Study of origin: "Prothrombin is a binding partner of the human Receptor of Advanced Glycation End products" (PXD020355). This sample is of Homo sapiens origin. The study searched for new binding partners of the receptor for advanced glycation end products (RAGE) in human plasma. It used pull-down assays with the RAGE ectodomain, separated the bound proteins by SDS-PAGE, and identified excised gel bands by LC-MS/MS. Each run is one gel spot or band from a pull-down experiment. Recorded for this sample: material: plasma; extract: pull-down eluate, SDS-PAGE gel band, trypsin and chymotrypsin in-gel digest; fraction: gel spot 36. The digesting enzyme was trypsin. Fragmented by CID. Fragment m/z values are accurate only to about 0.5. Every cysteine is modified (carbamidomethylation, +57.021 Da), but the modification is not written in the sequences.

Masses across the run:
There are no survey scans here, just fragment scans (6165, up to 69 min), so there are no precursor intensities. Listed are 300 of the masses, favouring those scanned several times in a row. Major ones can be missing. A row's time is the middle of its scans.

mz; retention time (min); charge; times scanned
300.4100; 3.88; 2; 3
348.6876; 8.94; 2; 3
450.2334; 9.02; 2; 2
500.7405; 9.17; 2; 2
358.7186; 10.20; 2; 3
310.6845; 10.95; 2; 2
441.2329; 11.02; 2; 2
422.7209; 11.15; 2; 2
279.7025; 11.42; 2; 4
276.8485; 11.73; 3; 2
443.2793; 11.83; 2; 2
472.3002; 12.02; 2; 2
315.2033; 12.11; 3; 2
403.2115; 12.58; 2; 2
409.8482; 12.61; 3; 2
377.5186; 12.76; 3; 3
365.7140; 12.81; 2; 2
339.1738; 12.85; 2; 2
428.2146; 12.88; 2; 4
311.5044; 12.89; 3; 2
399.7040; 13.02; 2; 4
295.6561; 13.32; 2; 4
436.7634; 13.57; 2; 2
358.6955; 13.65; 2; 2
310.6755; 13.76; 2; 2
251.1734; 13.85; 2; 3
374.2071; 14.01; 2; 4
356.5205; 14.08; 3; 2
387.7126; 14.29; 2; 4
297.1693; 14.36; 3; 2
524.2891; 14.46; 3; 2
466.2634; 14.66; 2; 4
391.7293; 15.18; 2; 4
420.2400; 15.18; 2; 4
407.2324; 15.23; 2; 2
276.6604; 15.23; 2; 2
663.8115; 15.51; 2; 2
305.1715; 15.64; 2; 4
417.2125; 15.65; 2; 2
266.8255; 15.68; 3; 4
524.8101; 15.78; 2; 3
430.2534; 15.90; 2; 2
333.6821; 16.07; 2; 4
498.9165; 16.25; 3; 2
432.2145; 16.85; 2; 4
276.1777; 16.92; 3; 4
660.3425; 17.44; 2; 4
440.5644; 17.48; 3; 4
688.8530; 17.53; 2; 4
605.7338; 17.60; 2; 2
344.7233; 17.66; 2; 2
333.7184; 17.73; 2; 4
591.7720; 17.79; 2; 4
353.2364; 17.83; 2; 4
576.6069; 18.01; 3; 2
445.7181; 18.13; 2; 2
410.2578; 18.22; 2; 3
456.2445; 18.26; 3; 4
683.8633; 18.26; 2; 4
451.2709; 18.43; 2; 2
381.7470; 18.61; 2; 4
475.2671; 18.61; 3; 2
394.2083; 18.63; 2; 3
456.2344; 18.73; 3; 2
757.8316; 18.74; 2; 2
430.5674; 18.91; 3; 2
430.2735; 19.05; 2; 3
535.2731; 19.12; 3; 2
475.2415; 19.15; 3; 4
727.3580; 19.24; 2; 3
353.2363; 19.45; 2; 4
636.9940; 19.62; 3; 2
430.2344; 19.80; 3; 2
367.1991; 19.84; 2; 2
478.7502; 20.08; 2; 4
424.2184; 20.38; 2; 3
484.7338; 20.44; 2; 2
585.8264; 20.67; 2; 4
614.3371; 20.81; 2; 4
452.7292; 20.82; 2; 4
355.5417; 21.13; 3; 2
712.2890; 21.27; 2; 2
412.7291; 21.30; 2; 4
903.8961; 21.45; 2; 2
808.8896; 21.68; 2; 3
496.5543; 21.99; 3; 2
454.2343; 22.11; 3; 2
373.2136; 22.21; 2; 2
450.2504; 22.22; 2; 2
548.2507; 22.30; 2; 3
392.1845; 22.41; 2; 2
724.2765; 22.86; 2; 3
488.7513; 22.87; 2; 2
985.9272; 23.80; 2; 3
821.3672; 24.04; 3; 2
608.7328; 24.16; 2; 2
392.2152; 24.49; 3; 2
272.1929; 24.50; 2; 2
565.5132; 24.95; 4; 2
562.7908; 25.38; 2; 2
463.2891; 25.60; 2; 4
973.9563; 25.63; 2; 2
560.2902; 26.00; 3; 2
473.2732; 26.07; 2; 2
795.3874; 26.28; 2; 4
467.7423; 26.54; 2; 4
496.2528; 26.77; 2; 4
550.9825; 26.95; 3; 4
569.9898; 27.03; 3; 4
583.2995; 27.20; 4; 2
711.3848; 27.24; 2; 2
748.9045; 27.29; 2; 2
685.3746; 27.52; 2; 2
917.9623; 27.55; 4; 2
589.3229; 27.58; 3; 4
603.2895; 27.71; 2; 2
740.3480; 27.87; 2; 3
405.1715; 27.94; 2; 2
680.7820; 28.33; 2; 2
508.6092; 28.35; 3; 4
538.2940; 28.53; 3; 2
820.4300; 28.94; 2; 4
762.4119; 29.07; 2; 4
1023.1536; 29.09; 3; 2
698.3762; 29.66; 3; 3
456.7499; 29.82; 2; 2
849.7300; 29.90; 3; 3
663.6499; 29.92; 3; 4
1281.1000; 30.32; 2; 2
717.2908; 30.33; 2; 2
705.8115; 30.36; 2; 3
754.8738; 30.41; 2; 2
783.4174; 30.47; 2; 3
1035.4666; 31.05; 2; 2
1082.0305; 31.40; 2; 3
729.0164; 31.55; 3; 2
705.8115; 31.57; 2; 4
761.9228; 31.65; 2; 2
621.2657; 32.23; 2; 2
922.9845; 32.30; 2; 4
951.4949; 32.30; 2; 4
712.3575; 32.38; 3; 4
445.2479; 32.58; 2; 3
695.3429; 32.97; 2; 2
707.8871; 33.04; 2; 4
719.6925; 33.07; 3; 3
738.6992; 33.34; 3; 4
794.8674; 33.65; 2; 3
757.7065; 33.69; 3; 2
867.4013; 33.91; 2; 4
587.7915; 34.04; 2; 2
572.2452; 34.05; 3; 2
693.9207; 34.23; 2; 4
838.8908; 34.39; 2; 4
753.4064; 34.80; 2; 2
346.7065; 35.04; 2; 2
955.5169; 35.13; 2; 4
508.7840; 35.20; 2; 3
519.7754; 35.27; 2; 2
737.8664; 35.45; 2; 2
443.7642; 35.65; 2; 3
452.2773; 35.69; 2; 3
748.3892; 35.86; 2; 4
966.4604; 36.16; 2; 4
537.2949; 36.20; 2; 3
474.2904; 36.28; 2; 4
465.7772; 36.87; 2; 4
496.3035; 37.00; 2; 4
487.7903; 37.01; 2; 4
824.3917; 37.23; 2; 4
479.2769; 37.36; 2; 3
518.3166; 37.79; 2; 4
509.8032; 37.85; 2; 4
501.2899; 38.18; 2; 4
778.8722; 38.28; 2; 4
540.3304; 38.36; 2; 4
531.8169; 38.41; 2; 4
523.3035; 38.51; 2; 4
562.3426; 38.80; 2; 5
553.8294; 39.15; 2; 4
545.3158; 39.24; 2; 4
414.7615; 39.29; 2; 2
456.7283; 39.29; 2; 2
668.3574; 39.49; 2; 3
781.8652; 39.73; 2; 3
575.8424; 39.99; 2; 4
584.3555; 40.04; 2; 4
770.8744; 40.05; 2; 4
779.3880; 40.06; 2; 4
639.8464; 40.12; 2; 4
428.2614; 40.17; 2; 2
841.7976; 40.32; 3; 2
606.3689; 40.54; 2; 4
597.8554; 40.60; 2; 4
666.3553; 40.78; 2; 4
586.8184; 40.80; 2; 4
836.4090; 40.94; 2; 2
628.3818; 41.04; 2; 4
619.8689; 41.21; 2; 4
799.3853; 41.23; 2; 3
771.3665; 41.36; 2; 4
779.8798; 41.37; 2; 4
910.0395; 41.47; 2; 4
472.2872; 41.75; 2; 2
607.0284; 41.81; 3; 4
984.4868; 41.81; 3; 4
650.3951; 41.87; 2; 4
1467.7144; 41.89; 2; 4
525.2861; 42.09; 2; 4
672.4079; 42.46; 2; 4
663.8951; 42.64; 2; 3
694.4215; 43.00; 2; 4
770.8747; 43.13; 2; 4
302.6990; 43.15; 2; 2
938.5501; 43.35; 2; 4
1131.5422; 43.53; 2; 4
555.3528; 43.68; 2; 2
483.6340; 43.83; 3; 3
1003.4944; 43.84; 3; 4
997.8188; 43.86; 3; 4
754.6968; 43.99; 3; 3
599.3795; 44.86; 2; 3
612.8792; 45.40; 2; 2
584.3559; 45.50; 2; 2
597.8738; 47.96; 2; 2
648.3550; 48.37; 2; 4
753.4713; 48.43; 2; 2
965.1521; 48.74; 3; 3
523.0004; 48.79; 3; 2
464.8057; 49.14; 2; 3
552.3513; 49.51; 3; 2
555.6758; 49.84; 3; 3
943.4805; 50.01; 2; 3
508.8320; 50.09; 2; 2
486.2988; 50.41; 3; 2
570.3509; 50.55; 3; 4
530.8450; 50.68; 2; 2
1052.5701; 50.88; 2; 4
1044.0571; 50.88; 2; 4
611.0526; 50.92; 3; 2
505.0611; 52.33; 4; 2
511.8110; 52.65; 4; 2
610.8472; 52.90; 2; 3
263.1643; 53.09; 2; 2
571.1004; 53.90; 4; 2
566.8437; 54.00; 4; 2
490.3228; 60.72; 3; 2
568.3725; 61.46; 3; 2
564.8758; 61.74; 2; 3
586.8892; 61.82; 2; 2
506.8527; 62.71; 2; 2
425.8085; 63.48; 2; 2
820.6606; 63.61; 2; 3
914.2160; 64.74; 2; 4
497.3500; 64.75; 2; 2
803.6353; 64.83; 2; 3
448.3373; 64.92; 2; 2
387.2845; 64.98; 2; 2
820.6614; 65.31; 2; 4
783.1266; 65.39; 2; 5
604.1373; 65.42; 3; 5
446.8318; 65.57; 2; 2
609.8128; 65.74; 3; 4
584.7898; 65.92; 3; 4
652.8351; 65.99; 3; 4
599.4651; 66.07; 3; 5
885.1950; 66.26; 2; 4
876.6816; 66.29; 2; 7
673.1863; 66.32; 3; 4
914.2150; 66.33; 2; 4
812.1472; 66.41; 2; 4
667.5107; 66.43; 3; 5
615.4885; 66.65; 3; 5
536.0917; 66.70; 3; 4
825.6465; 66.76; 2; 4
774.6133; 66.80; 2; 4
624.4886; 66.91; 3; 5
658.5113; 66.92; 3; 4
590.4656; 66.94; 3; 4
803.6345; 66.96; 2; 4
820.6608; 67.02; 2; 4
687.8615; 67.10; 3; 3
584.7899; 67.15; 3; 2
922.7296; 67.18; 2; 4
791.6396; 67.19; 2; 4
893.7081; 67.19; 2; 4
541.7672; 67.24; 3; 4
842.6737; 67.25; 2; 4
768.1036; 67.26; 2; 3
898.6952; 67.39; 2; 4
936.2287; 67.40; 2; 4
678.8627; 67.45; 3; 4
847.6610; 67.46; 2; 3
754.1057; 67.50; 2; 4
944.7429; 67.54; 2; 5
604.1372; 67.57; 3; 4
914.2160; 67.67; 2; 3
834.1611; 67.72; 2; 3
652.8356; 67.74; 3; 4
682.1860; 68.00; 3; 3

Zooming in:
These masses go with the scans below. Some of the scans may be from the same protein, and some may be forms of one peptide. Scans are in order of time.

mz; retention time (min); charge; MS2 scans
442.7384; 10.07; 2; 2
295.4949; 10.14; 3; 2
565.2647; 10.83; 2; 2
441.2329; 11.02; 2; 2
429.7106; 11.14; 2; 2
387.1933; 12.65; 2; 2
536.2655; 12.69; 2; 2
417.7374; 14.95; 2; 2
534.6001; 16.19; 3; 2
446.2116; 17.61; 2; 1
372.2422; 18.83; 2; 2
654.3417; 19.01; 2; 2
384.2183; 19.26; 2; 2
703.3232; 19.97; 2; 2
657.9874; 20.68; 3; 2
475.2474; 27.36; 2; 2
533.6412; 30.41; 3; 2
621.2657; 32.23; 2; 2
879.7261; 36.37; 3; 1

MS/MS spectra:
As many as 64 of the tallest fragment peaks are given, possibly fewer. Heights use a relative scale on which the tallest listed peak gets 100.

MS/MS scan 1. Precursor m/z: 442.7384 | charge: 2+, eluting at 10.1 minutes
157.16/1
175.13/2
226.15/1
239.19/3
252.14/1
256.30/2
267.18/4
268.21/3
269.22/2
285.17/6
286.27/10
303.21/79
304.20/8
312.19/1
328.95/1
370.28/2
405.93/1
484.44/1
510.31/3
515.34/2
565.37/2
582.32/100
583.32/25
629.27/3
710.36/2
Peak assignments: y1 175.13 | y2 303.21 | y5 629.27 | b2 256.30 | b3 370.28 | b5 582.32 | b6 710.36 | y2-H2O 285.17 | y2-NH3 286.27 | b2-NH3 239.19 | b5+i 583.32
Proposed peptide: VRNPDQR, probability 0.98

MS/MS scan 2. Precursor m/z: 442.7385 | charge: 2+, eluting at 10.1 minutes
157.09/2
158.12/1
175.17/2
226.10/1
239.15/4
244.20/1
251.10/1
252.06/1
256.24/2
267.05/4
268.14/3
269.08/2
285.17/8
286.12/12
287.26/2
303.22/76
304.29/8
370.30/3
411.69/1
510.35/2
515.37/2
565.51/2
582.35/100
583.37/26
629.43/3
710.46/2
The same precursor as scan 1 and at about the same time. Recurring here: that scan's b3, b5, b6, y1, y2 and y5.
Peak assignments: y1 175.17 | y2 303.22 | y5 629.43 | b3 370.30 | b5 582.35 | b6 710.46 | y2-H2O 285.17 | y2-NH3 286.12 | b2-NH3 239.15 | b5+i 583.37
Proposed peptide: VRNPDQR, probability 0.98

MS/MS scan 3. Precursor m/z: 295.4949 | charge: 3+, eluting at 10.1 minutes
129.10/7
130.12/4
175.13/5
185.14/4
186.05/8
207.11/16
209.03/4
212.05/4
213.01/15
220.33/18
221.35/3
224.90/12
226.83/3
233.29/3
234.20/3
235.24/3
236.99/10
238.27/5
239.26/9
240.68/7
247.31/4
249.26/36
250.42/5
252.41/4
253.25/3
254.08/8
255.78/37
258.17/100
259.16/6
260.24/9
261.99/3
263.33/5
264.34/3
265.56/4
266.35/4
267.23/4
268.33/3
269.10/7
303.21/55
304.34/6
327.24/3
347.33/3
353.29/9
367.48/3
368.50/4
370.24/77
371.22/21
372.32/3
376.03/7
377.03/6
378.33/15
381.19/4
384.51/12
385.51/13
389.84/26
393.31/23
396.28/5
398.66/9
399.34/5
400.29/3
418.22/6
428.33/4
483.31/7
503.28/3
The same neutral mass as scan 2, at another charge and at about the same time. The peaks in common include that scan's b3, y1 and y2.
Peak assignments: y1 175.13 | y2 303.21 | y3 418.22 | y4²⁺ 258.17 | y6²⁺ 393.31 | b3 370.24 | b2-NH3 239.26 | b3-NH3 353.29 | b3+i 371.22
Proposed peptide: VRNPDQR, probability 0.98

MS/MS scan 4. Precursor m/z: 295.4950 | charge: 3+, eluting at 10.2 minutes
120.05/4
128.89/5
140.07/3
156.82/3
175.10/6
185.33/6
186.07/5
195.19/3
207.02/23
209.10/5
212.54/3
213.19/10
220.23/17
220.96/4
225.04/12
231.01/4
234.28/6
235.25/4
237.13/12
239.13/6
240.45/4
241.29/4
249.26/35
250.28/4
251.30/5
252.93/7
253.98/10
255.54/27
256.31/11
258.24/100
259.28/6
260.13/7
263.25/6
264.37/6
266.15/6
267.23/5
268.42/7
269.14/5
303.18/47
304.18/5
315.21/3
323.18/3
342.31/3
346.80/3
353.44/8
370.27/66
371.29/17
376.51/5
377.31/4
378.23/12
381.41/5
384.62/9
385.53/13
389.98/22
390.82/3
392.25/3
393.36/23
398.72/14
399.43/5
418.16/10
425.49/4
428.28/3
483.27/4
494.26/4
Same precursor as scan 3 and at about the same time. The peaks in common include that scan's b3, y1, y2, y3, y4²⁺ and y6²⁺.
Peak assignments: y1 175.10 | y2 303.18 | y3 418.16 | y4²⁺ 258.24 | y6²⁺ 393.36 | b3 370.27 | y4-H2O²⁺ 249.26 | b3+i 371.29
Proposed peptide: VRNPDQR, probability 0.98

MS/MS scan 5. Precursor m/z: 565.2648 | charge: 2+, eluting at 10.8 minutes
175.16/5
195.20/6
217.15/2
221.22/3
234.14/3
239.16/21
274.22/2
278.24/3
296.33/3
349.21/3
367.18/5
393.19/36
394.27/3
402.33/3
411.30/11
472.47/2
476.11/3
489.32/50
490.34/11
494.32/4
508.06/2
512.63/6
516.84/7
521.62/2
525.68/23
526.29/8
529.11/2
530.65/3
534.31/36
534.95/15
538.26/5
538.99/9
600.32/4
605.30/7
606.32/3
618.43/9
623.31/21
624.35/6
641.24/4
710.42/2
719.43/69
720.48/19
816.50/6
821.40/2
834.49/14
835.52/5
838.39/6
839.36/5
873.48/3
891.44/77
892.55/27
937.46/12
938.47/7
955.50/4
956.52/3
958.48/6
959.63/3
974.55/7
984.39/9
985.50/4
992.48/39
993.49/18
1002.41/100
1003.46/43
Peak assignments: y1 175.16 | y2 274.22 | y3 402.33 | y4 489.32 | y5 618.43 | y6 719.43 | y7 834.49 | y8 891.44 | y9 992.48 | b2 239.16 | b4 411.30 | b6 641.24 | b9 955.50 | y5-H2O 600.32 | y7-H2O 816.50 | y8-H2O 873.48 | y9-H2O 974.55 | b2-H2O 221.22 | b3-H2O 278.24 | b4-H2O 393.19 | b5-H2O 494.32 | b6-H2O 623.31 | b7-H2O 710.42 | b8-H2O 838.39 | b9-H2O 937.46 | b4-H2O+i 394.27 | y4+i 490.34 | b6-H2O+i 624.35 | y6+i 720.48 | y7+i 835.52 | y8+i 892.55 | b9+i 956.52 | y9+i 993.49
Proposed peptide: HTGDTESQVR, probability 0.99

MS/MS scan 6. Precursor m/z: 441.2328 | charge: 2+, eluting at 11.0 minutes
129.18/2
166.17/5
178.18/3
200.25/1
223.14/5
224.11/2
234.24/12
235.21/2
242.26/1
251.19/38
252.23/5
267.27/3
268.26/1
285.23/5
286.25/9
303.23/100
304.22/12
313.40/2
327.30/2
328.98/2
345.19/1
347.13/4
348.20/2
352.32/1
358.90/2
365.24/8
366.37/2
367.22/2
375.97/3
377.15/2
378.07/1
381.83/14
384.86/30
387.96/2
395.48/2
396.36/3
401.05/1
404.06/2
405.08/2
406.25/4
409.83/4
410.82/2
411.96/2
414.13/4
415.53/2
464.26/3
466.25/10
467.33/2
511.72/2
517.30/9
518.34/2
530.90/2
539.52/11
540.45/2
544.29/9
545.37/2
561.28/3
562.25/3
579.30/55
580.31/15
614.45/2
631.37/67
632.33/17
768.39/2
Peak assignments: y2 303.23 | y4 517.30 | y5 631.37 | y6²⁺ 384.86 | b2 251.19 | b3 365.24 | b4 464.26 | b5 579.30 | y2-H2O 285.23 | y2-NH3 286.25 | b3-H2O 347.13 | b5-H2O 561.28 | a2 223.14 | b3+i 366.37 | y4+i 518.34 | b5+i 580.31 | y5+i 632.33
Proposed peptide: IHNVDQR, probability 0.99

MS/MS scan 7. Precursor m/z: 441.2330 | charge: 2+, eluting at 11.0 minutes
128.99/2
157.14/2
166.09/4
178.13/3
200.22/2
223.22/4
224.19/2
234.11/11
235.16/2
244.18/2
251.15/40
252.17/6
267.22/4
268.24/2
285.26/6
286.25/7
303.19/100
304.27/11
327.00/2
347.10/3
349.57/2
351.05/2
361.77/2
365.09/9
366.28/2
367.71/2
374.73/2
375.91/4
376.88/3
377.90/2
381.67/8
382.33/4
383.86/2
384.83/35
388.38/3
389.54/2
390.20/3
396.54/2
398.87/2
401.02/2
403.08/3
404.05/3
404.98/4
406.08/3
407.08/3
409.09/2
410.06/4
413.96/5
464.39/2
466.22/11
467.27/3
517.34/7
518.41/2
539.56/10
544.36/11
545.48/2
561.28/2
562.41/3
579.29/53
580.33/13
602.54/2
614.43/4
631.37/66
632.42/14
Same precursor as scan 6 and at about the same time. Recurring here: that scan's b2, b3, b4, b5, y2, y4, y5 and y6²⁺.
Peak assignments: y2 303.19 | y4 517.34 | y5 631.37 | y6²⁺ 384.83 | b2 251.15 | b3 365.09 | b4 464.39 | b5 579.29 | y2-H2O 285.26 | y2-NH3 286.25 | b2-NH3 234.11 | b3-H2O 347.10 | a2 223.22 | b3+i 366.28 | y4+i 518.41 | b5+i 580.33 | y5+i 632.42
Proposed peptide: IHNVDQR, probability 0.99

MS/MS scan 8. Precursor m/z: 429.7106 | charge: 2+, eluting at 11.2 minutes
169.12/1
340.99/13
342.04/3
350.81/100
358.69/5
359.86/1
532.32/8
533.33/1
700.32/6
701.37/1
Peak assignments: y4 532.32 | y6 700.32 | y6²⁺ 350.81 | y4+i 533.33 | y6+i 701.37
Proposed peptide: SAPAPQCK, probability 0.65

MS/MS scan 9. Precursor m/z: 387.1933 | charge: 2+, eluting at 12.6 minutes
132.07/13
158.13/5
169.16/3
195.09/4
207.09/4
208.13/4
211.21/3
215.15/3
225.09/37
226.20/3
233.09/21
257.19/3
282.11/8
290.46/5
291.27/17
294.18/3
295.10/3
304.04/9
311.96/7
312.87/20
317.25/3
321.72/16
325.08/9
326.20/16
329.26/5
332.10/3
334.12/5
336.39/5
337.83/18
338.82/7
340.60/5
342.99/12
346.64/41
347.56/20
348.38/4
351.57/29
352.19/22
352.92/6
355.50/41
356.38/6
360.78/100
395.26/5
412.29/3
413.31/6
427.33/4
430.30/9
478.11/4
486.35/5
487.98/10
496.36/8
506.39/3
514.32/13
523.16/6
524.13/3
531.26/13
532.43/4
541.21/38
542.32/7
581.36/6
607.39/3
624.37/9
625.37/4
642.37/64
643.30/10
Peak assignments: y1 132.07 | y2 233.09 | b2 225.09 | b5 541.21 | b6 642.37 | b6²⁺ 321.72 | y2-H2O 215.15 | y5-H2O 531.26 | b2-H2O 207.09 | b3-H2O 294.18 | b5-H2O 523.16 | y5-H2O+i 532.43 | b5+i 542.32 | b6+i 643.30
Proposed peptide: SHSTQTL, probability 0.98

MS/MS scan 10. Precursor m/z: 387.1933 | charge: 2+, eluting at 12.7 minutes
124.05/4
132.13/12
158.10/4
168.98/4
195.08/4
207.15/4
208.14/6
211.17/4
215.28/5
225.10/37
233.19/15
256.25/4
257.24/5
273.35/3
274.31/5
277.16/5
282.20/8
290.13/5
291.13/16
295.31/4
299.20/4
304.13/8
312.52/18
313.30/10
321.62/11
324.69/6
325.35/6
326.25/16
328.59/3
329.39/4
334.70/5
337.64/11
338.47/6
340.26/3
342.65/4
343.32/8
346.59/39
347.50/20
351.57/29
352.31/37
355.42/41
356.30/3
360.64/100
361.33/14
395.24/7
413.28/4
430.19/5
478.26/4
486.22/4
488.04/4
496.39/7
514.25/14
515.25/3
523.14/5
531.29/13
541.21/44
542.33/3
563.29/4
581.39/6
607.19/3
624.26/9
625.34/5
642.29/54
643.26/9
The same precursor as scan 9 and at about the same time. Recurring here: that scan's b2, b5, b6, b6²⁺, y1 and y2.
Peak assignments: y1 132.13 | y2 233.19 | y3 361.33 | b2 225.10 | b4 413.28 | b5 541.21 | b6 642.29 | b6²⁺ 321.62 | y5-H2O 531.29 | b2-H2O 207.15 | b4-H2O 395.24 | b6-H2O 624.26 | b5+i 542.33 | b6+i 643.26
Proposed peptide: SHSTQTL, probability 0.99

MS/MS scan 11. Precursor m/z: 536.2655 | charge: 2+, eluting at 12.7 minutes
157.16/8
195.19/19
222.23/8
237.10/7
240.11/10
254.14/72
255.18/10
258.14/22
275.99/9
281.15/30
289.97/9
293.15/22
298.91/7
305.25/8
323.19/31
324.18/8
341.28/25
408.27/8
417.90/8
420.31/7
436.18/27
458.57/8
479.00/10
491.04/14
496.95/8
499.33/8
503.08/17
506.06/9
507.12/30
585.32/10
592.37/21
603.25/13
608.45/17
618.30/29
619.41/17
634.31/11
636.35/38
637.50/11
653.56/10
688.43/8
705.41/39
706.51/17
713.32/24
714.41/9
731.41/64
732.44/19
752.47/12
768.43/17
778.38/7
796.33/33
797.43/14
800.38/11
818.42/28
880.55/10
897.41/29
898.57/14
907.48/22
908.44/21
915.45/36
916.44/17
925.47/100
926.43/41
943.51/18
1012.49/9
Peak assignments: y3 436.18 | y5 634.31 | y6 731.41 | y7 818.42 | y8 915.45 | b2 254.14 | b3 341.28 | b6 636.35 | b7 796.33 | b8 925.47 | y2-H2O 258.14 | y6-H2O 713.32 | y7-H2O 800.38 | b2-NH3 237.10 | b3-H2O 323.19 | b4-H2O 420.31 | b6-H2O 618.30 | b7-H2O 778.38 | b8-H2O 907.48 | a7 768.43 | y8-H2O or a8 897.41 | b6+i 637.50 | y6-H2O+i 714.41 | y6+i 732.44 | b7+i 797.43 | y8+i 916.44 | b8+i 926.43
Proposed peptide: RPSPPTCEK, probability 0.99

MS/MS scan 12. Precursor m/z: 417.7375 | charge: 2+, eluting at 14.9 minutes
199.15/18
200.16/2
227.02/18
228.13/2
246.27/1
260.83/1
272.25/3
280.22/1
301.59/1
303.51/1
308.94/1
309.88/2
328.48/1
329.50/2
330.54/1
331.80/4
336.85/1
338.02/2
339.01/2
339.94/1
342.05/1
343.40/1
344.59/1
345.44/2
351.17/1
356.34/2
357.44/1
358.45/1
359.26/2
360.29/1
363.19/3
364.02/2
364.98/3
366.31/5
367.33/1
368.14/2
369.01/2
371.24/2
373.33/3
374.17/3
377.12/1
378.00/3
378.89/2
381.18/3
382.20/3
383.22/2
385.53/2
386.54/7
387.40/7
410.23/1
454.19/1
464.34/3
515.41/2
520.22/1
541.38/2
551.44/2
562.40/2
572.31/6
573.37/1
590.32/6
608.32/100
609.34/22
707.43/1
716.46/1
Peak assignments: y3 363.19 | y4 464.34 | y5 551.44 | y6 608.32 | b2 227.02 | y6-H2O 590.32 | a2 199.15 | y6+i 609.34
Proposed peptide: LIGSTTSR, probability 0.98

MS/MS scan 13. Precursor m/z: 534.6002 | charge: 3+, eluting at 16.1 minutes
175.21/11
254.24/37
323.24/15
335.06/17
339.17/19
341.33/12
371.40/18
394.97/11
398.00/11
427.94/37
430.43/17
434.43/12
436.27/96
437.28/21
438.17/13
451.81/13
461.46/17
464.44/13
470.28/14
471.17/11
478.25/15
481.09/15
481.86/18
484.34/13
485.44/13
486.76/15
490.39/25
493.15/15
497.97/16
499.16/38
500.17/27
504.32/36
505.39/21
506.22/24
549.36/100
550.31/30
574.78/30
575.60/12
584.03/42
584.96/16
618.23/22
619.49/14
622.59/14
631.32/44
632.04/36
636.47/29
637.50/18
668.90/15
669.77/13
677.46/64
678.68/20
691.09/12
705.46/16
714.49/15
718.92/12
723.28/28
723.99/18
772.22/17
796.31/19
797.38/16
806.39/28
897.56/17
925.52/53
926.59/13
Against scan 11, the neutral mass is about 530.26 Da heavier. The peaks in common include that scan's b2, b3, b6 and b8.
Peak assignments: y1 175.21 | y3 436.27 | y4 549.36 | y5 677.46 | y6 806.39 | y10²⁺ 631.32 | b2 254.24 | b3 341.33 | b6 636.47 | b8 925.52 | b10²⁺ 584.03 | b3-H2O or y7³⁺ 323.24 | b12²⁺ or y12-H2O²⁺ 714.49 | y3+i 437.28 | y4+i 550.31 | b8+i 926.59
Proposed peptide: RPSPPTCEKITCR, probability 0.99

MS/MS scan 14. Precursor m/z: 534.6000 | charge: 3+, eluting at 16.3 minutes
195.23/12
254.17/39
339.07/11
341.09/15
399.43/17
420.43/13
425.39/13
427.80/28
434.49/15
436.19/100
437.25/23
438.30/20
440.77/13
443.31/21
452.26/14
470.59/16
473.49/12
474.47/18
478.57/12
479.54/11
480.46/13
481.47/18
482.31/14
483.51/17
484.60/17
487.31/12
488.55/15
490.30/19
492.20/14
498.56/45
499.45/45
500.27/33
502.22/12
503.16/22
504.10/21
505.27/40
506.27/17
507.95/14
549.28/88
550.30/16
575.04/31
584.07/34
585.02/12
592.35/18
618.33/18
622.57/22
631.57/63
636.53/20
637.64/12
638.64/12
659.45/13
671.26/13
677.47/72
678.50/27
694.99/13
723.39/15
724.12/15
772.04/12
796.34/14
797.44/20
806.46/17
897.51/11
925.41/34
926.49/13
Same precursor as scan 13 and at about the same time. Shared peaks include that scan's b2, b8, b10²⁺, y3, y4, y5, y6 and y10²⁺.
Peak assignments: y3 436.19 | y4 549.28 | y5 677.47 | y6 806.46 | y10²⁺ 631.57 | y12²⁺ 723.39 | b2 254.17 | b7 796.34 | b8 925.41 | b10²⁺ 584.07 | b6-H2O 618.33 | b10-H2O²⁺ 575.04 | y3+i 437.25 | y4+i 550.30 | y5+i 678.50 | b8+i 926.49
Proposed peptide: RPSPPTCEKITCR, probability 0.99

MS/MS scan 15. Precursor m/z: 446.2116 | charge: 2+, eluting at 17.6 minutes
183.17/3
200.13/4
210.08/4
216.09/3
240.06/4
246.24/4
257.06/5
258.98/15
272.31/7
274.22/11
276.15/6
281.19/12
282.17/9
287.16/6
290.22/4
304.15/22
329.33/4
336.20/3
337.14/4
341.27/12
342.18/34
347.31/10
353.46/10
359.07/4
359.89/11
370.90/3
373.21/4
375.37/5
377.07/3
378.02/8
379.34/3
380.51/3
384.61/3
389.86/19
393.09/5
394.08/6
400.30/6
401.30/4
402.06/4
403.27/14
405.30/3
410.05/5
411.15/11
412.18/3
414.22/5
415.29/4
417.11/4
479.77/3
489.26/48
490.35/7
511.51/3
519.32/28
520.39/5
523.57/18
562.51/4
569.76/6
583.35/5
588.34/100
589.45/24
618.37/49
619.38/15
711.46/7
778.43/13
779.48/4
Peak assignments: y4 489.26 | b4 403.27 | a3 246.24 | b3 or y2 274.22 | y5 or b6 618.37
Proposed peptide: GDTESQVR, probability 0.95

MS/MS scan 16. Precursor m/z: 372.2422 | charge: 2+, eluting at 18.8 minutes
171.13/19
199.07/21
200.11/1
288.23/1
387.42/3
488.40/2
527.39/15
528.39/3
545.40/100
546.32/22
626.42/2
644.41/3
Peak assignments: y2 288.23 | y3 387.42 | y4 488.40 | y5 545.40 | y6 644.41 | b2 199.07 | y5-H2O 527.39 | y6-H2O 626.42 | a2 171.13 | y5+i 546.32
Proposed peptide: VVGTVLR, probability 0.99

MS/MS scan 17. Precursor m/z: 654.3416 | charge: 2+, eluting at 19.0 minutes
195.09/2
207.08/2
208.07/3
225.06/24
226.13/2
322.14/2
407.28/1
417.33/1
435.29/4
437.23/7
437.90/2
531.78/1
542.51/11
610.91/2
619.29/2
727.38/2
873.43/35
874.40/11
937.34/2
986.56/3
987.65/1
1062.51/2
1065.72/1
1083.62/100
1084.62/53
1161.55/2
Peak assignments: y7 873.43 | y7²⁺ 437.23 | y8 986.56 | y9 1083.62 | y9²⁺ 542.51 | y10²⁺ 610.91 | b2 225.06 | b3 322.14 | b4 435.29 | b9 1062.51 | b10 1161.55 | b2-H2O 207.08 | b2-NH3 208.07 | y7+i 874.40 | y8+i 987.65 | y9+i 1084.62
Proposed peptide: SHPLPQCEIVK, probability 0.99

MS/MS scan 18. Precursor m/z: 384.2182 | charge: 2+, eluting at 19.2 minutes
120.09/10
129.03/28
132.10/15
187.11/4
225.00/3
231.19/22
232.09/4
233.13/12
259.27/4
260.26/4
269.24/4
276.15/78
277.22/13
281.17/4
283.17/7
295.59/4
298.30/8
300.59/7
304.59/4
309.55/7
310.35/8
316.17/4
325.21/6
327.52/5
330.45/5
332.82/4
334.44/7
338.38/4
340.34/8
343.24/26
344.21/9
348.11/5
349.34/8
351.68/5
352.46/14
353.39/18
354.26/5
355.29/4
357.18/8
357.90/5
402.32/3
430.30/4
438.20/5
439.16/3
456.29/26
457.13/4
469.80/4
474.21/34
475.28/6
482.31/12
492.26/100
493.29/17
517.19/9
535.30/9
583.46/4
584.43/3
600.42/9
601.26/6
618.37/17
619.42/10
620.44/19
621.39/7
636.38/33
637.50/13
Peak assignments: y1 132.10 | y2 233.13 | y5 492.26 | y6 620.44 | b2 276.15 | b5 535.30 | b6 636.38 | y3-H2O 316.17 | b5-H2O 517.19 | b6-H2O 618.37 | a3 349.34 | y5+i 493.29 | y6+i 621.39 | b6+i 637.50
Proposed peptide: FKTGTTL, probability 0.95

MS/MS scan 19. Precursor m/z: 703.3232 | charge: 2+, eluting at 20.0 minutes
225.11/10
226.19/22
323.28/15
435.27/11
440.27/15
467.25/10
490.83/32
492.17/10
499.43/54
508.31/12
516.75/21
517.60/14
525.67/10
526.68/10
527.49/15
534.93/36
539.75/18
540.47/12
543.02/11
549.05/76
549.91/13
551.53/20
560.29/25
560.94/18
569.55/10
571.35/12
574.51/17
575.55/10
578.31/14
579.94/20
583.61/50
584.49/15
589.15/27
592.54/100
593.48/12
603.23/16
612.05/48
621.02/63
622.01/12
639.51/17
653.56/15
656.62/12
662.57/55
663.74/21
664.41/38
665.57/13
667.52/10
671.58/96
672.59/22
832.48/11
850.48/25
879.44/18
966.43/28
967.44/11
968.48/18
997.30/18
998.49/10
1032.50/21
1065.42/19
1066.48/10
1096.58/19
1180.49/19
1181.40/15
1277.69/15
Peak assignments: y8 879.44 | y9 966.43 | y10 1065.42 | y11 1180.49 | y12 1277.69 | y12²⁺ 639.51 | b2 226.19 | b4 440.27 | b6 664.41 | b8 850.48 | b9²⁺ 499.43 | b10 1096.58 | b10²⁺ 549.05 | b11²⁺ 592.54 | b12²⁺ 621.02 | b3-H2O 323.28 | b8-H2O 832.48 | b6+i 665.57 | y9+i 967.44 | y10+i 1066.48 | y11+i 1181.40
Proposed peptide: KPDVSHGEM[Oxidation]VSGF, probability 0.99

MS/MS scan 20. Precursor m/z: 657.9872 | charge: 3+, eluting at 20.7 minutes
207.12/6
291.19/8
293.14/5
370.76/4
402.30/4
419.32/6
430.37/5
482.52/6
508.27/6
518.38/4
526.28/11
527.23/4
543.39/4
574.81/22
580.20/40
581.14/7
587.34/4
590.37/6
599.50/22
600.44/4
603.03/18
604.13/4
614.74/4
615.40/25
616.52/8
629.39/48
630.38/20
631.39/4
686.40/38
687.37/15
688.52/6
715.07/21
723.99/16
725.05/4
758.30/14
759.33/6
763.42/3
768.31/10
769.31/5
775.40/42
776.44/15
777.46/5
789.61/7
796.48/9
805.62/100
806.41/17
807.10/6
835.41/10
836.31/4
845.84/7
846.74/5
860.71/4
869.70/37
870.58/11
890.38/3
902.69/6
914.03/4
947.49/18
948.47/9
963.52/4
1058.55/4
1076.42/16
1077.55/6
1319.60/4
Peak assignments: y4 419.32 | b6 763.42 | b14²⁺ 805.62 | b15²⁺ 869.70 | b15³⁺ 580.20 | y4-NH3 402.30 | b14-H2O²⁺ 796.48 | b13-NH3²⁺ or b13-H2O²⁺ 768.31
Proposed peptide: VKPYDCPECGKAFGKSK selected as M+1, probability 0.90

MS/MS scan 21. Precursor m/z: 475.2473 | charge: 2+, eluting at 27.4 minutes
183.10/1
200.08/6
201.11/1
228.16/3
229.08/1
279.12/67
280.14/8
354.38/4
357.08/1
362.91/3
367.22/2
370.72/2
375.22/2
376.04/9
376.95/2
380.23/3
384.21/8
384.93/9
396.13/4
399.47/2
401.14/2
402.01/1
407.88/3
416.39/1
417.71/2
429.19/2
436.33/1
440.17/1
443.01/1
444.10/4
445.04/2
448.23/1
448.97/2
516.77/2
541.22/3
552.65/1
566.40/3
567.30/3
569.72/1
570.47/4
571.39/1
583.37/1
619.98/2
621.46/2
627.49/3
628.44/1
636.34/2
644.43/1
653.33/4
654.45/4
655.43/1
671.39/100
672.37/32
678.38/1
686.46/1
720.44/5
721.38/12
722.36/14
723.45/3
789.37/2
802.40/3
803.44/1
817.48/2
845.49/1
Peak assignments: y2 279.12 | y3 380.23 | y4 566.40 | y5 722.36 | b2 228.16 | b3 384.21 | b4 570.47 | b5 671.39 | b6²⁺ 384.93 | y6-H2O 817.48 | b5-H2O 653.33 | b5-NH3 654.45 | a2 200.08 | b4+i 571.39 | b5-NH3+i 655.43 | b5+i 672.37 | y5+i 723.45
Proposed peptide: NLRWTPY, probability 0.98

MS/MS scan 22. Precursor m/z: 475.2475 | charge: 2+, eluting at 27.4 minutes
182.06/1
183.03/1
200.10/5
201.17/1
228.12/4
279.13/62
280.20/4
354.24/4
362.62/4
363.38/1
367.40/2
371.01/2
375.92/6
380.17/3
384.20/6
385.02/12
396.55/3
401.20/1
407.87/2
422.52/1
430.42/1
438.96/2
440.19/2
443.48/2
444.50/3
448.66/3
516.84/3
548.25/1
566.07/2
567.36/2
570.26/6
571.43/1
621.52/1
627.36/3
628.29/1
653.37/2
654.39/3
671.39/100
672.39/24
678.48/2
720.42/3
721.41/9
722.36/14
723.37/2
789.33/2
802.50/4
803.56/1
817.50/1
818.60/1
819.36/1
Same precursor as scan 21 and at about the same time. Recurring here: scan 21's b2, b3, b4, b5, b6²⁺, y2, y3 and y5.
Peak assignments: y2 279.13 | y3 380.17 | y5 722.36 | b2 228.12 | b3 384.20 | b4 570.26 | b5 671.39 | b6²⁺ 385.02 | b5-NH3 654.39 | a2 200.10 | b4+i 571.43 | b5+i 672.39 | y5+i 723.37
Proposed peptide: NLRWTPY, probability 0.99

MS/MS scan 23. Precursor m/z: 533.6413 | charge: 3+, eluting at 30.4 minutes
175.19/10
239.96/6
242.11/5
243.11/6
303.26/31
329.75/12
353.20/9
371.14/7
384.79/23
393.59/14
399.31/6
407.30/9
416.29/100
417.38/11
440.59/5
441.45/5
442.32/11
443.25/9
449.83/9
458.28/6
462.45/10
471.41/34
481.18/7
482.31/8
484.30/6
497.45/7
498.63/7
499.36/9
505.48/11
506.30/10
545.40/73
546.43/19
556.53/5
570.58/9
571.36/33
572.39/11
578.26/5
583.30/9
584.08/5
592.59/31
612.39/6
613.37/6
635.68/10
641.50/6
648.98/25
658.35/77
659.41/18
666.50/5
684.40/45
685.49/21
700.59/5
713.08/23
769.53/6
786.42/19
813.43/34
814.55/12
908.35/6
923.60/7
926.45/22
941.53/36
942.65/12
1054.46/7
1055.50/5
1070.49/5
Peak assignments: y1 175.19 | y2 303.26 | y3 416.29 | y4 545.40 | y5 658.35 | y5²⁺ 329.75 | y6 786.42 | y6²⁺ 393.59 | y7²⁺ 458.28 | y10²⁺ 635.68 | b2 242.11 | b4 442.32 | b5 571.36 | b6 684.40 | b7 813.43 | b7²⁺ 407.30 | b8 941.53 | b8²⁺ 471.41 | b10²⁺ 592.59 | b11²⁺ 648.98 | b12²⁺ 713.08 | y6-H2O²⁺ 384.79 | b6-H2O 666.50 | b8-H2O 923.60 | b8-H2O²⁺ 462.45 | b10-H2O²⁺ 583.30 | y3+i 417.38 | y4+i 546.43 | b5+i 572.39 | y5+i 659.41 | b6+i 685.49 | b7+i 814.55 | b8+i 942.65
Proposed peptide: KLSLEIEQLELQR, probability 0.99

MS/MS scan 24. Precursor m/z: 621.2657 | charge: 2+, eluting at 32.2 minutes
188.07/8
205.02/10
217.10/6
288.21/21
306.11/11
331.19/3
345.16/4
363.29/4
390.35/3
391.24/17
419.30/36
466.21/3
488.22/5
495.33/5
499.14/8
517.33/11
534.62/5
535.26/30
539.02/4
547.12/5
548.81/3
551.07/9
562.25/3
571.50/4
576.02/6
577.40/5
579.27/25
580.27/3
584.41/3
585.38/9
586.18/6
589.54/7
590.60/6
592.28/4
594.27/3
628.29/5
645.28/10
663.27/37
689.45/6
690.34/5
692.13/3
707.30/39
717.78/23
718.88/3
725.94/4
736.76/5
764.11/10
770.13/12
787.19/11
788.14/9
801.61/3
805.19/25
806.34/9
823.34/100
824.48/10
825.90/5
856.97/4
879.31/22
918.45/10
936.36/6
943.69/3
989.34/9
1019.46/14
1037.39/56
Peak assignments: y1 205.02 | y3 363.29 | y5 535.26 | y6 663.27 | y7 823.34 | b4 419.30 | b5 579.27 | b6 707.30 | b8 879.31 | b10 1037.39 | y1-NH3 188.07 | y3-H2O 345.16 | y6-H2O 645.28 | y7-H2O 805.19 | y9-H2O 989.34 | b2-H2O 217.10 | b10-H2O 1019.46 | a4 391.24 | b3-H2O or y2-H2O 288.21 | y2 or b3 306.11 | b9-H2O or y8-H2O 918.45 | b5+i 580.27 | y7-H2O+i 806.34 | y7+i 824.48
Proposed peptide: FSAICQGDGTW, probability 0.99

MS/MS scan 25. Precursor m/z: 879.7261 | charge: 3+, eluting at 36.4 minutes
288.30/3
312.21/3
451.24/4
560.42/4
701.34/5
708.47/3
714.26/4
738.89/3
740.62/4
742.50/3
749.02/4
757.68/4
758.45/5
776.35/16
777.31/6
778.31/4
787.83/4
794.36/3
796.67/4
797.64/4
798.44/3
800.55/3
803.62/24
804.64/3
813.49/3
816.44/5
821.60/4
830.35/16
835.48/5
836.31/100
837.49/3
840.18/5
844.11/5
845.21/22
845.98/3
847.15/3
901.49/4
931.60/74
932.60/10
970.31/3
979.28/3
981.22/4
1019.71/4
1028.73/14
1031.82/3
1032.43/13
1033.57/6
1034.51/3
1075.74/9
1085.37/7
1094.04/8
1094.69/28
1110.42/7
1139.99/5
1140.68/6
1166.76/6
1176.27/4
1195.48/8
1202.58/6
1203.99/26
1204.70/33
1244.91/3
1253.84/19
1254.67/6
Peak assignments: y9 1032.43 | y18²⁺ 1094.04 | b2 288.30 | b3 451.24 | b6 776.35 | b12²⁺ 803.62 | b17²⁺ 1075.74 | b18²⁺ 1139.99 | b19²⁺ 1203.99 | b20²⁺ 1253.84 | y7-H2O 816.44 | y15²⁺ or y8 931.60 | b6+i 777.31 | y9+i 1033.57
Proposed peptide: TWYPEVPKCEWETPEGCEQVL, probability 0.99

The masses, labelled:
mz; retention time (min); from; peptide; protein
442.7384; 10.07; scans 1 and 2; VRNPDQR; COMP
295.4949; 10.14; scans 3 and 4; VRNPDQR; COMP
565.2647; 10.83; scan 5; HTGDTESQVR; COMP
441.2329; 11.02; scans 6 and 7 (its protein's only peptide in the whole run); IHNVDQR; THBS4 (rests on one peptide)
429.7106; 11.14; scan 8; SAPAPQCK (uncertain); C4BPA, if the peptide is right
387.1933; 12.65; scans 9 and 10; SHSTQTL; C4BPA
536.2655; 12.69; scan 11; RPSPPTCEK; C4BPA
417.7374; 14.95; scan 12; LIGSTTSR; C4BPA
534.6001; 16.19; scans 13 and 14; RPSPPTCEKITCR; C4BPA
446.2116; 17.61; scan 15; GDTESQVR; COMP
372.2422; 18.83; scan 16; VVGTVLR; C4BPA
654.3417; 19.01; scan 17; SHPLPQCEIVK; C4BPA
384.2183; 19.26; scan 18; FKTGTTL; C4BPA
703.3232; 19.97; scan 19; KPDVSHGEM[Oxidation]VSGF; C4BPA
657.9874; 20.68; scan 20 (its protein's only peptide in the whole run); VKPYDCPECGKAFGKSK selected as M+1; ZNF460 (rests on one peptide)
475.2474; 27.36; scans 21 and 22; NLRWTPY; C4BPA
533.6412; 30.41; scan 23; KLSLEIEQLELQR; C4BPA
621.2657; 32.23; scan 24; FSAICQGDGTW; C4BPA
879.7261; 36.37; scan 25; TWYPEVPKCEWETPEGCEQVL; C4BPA

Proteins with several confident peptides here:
- Scans 1, 2, 3, 4, 5 and 15: 3 peptides of Cartilage oligomeric matrix protein (COMP, P49747). These scans cover residues 331-337 and 656-665 of its 757 residues.
- Scans 9, 10, 11, 12, 13, 14, 16, 17, 18, 19, 21, 22, 23, 24 and 25: 12 peptides of C4b-binding protein alpha chain (C4BPA, P04003). These scans cover residues 71-77, 88-94, 146-153, 164-174, 228-253, 323-329, 351-357, 405-415, 530-550 and 573-585 of its 597 residues. Scan 8 may belong here too.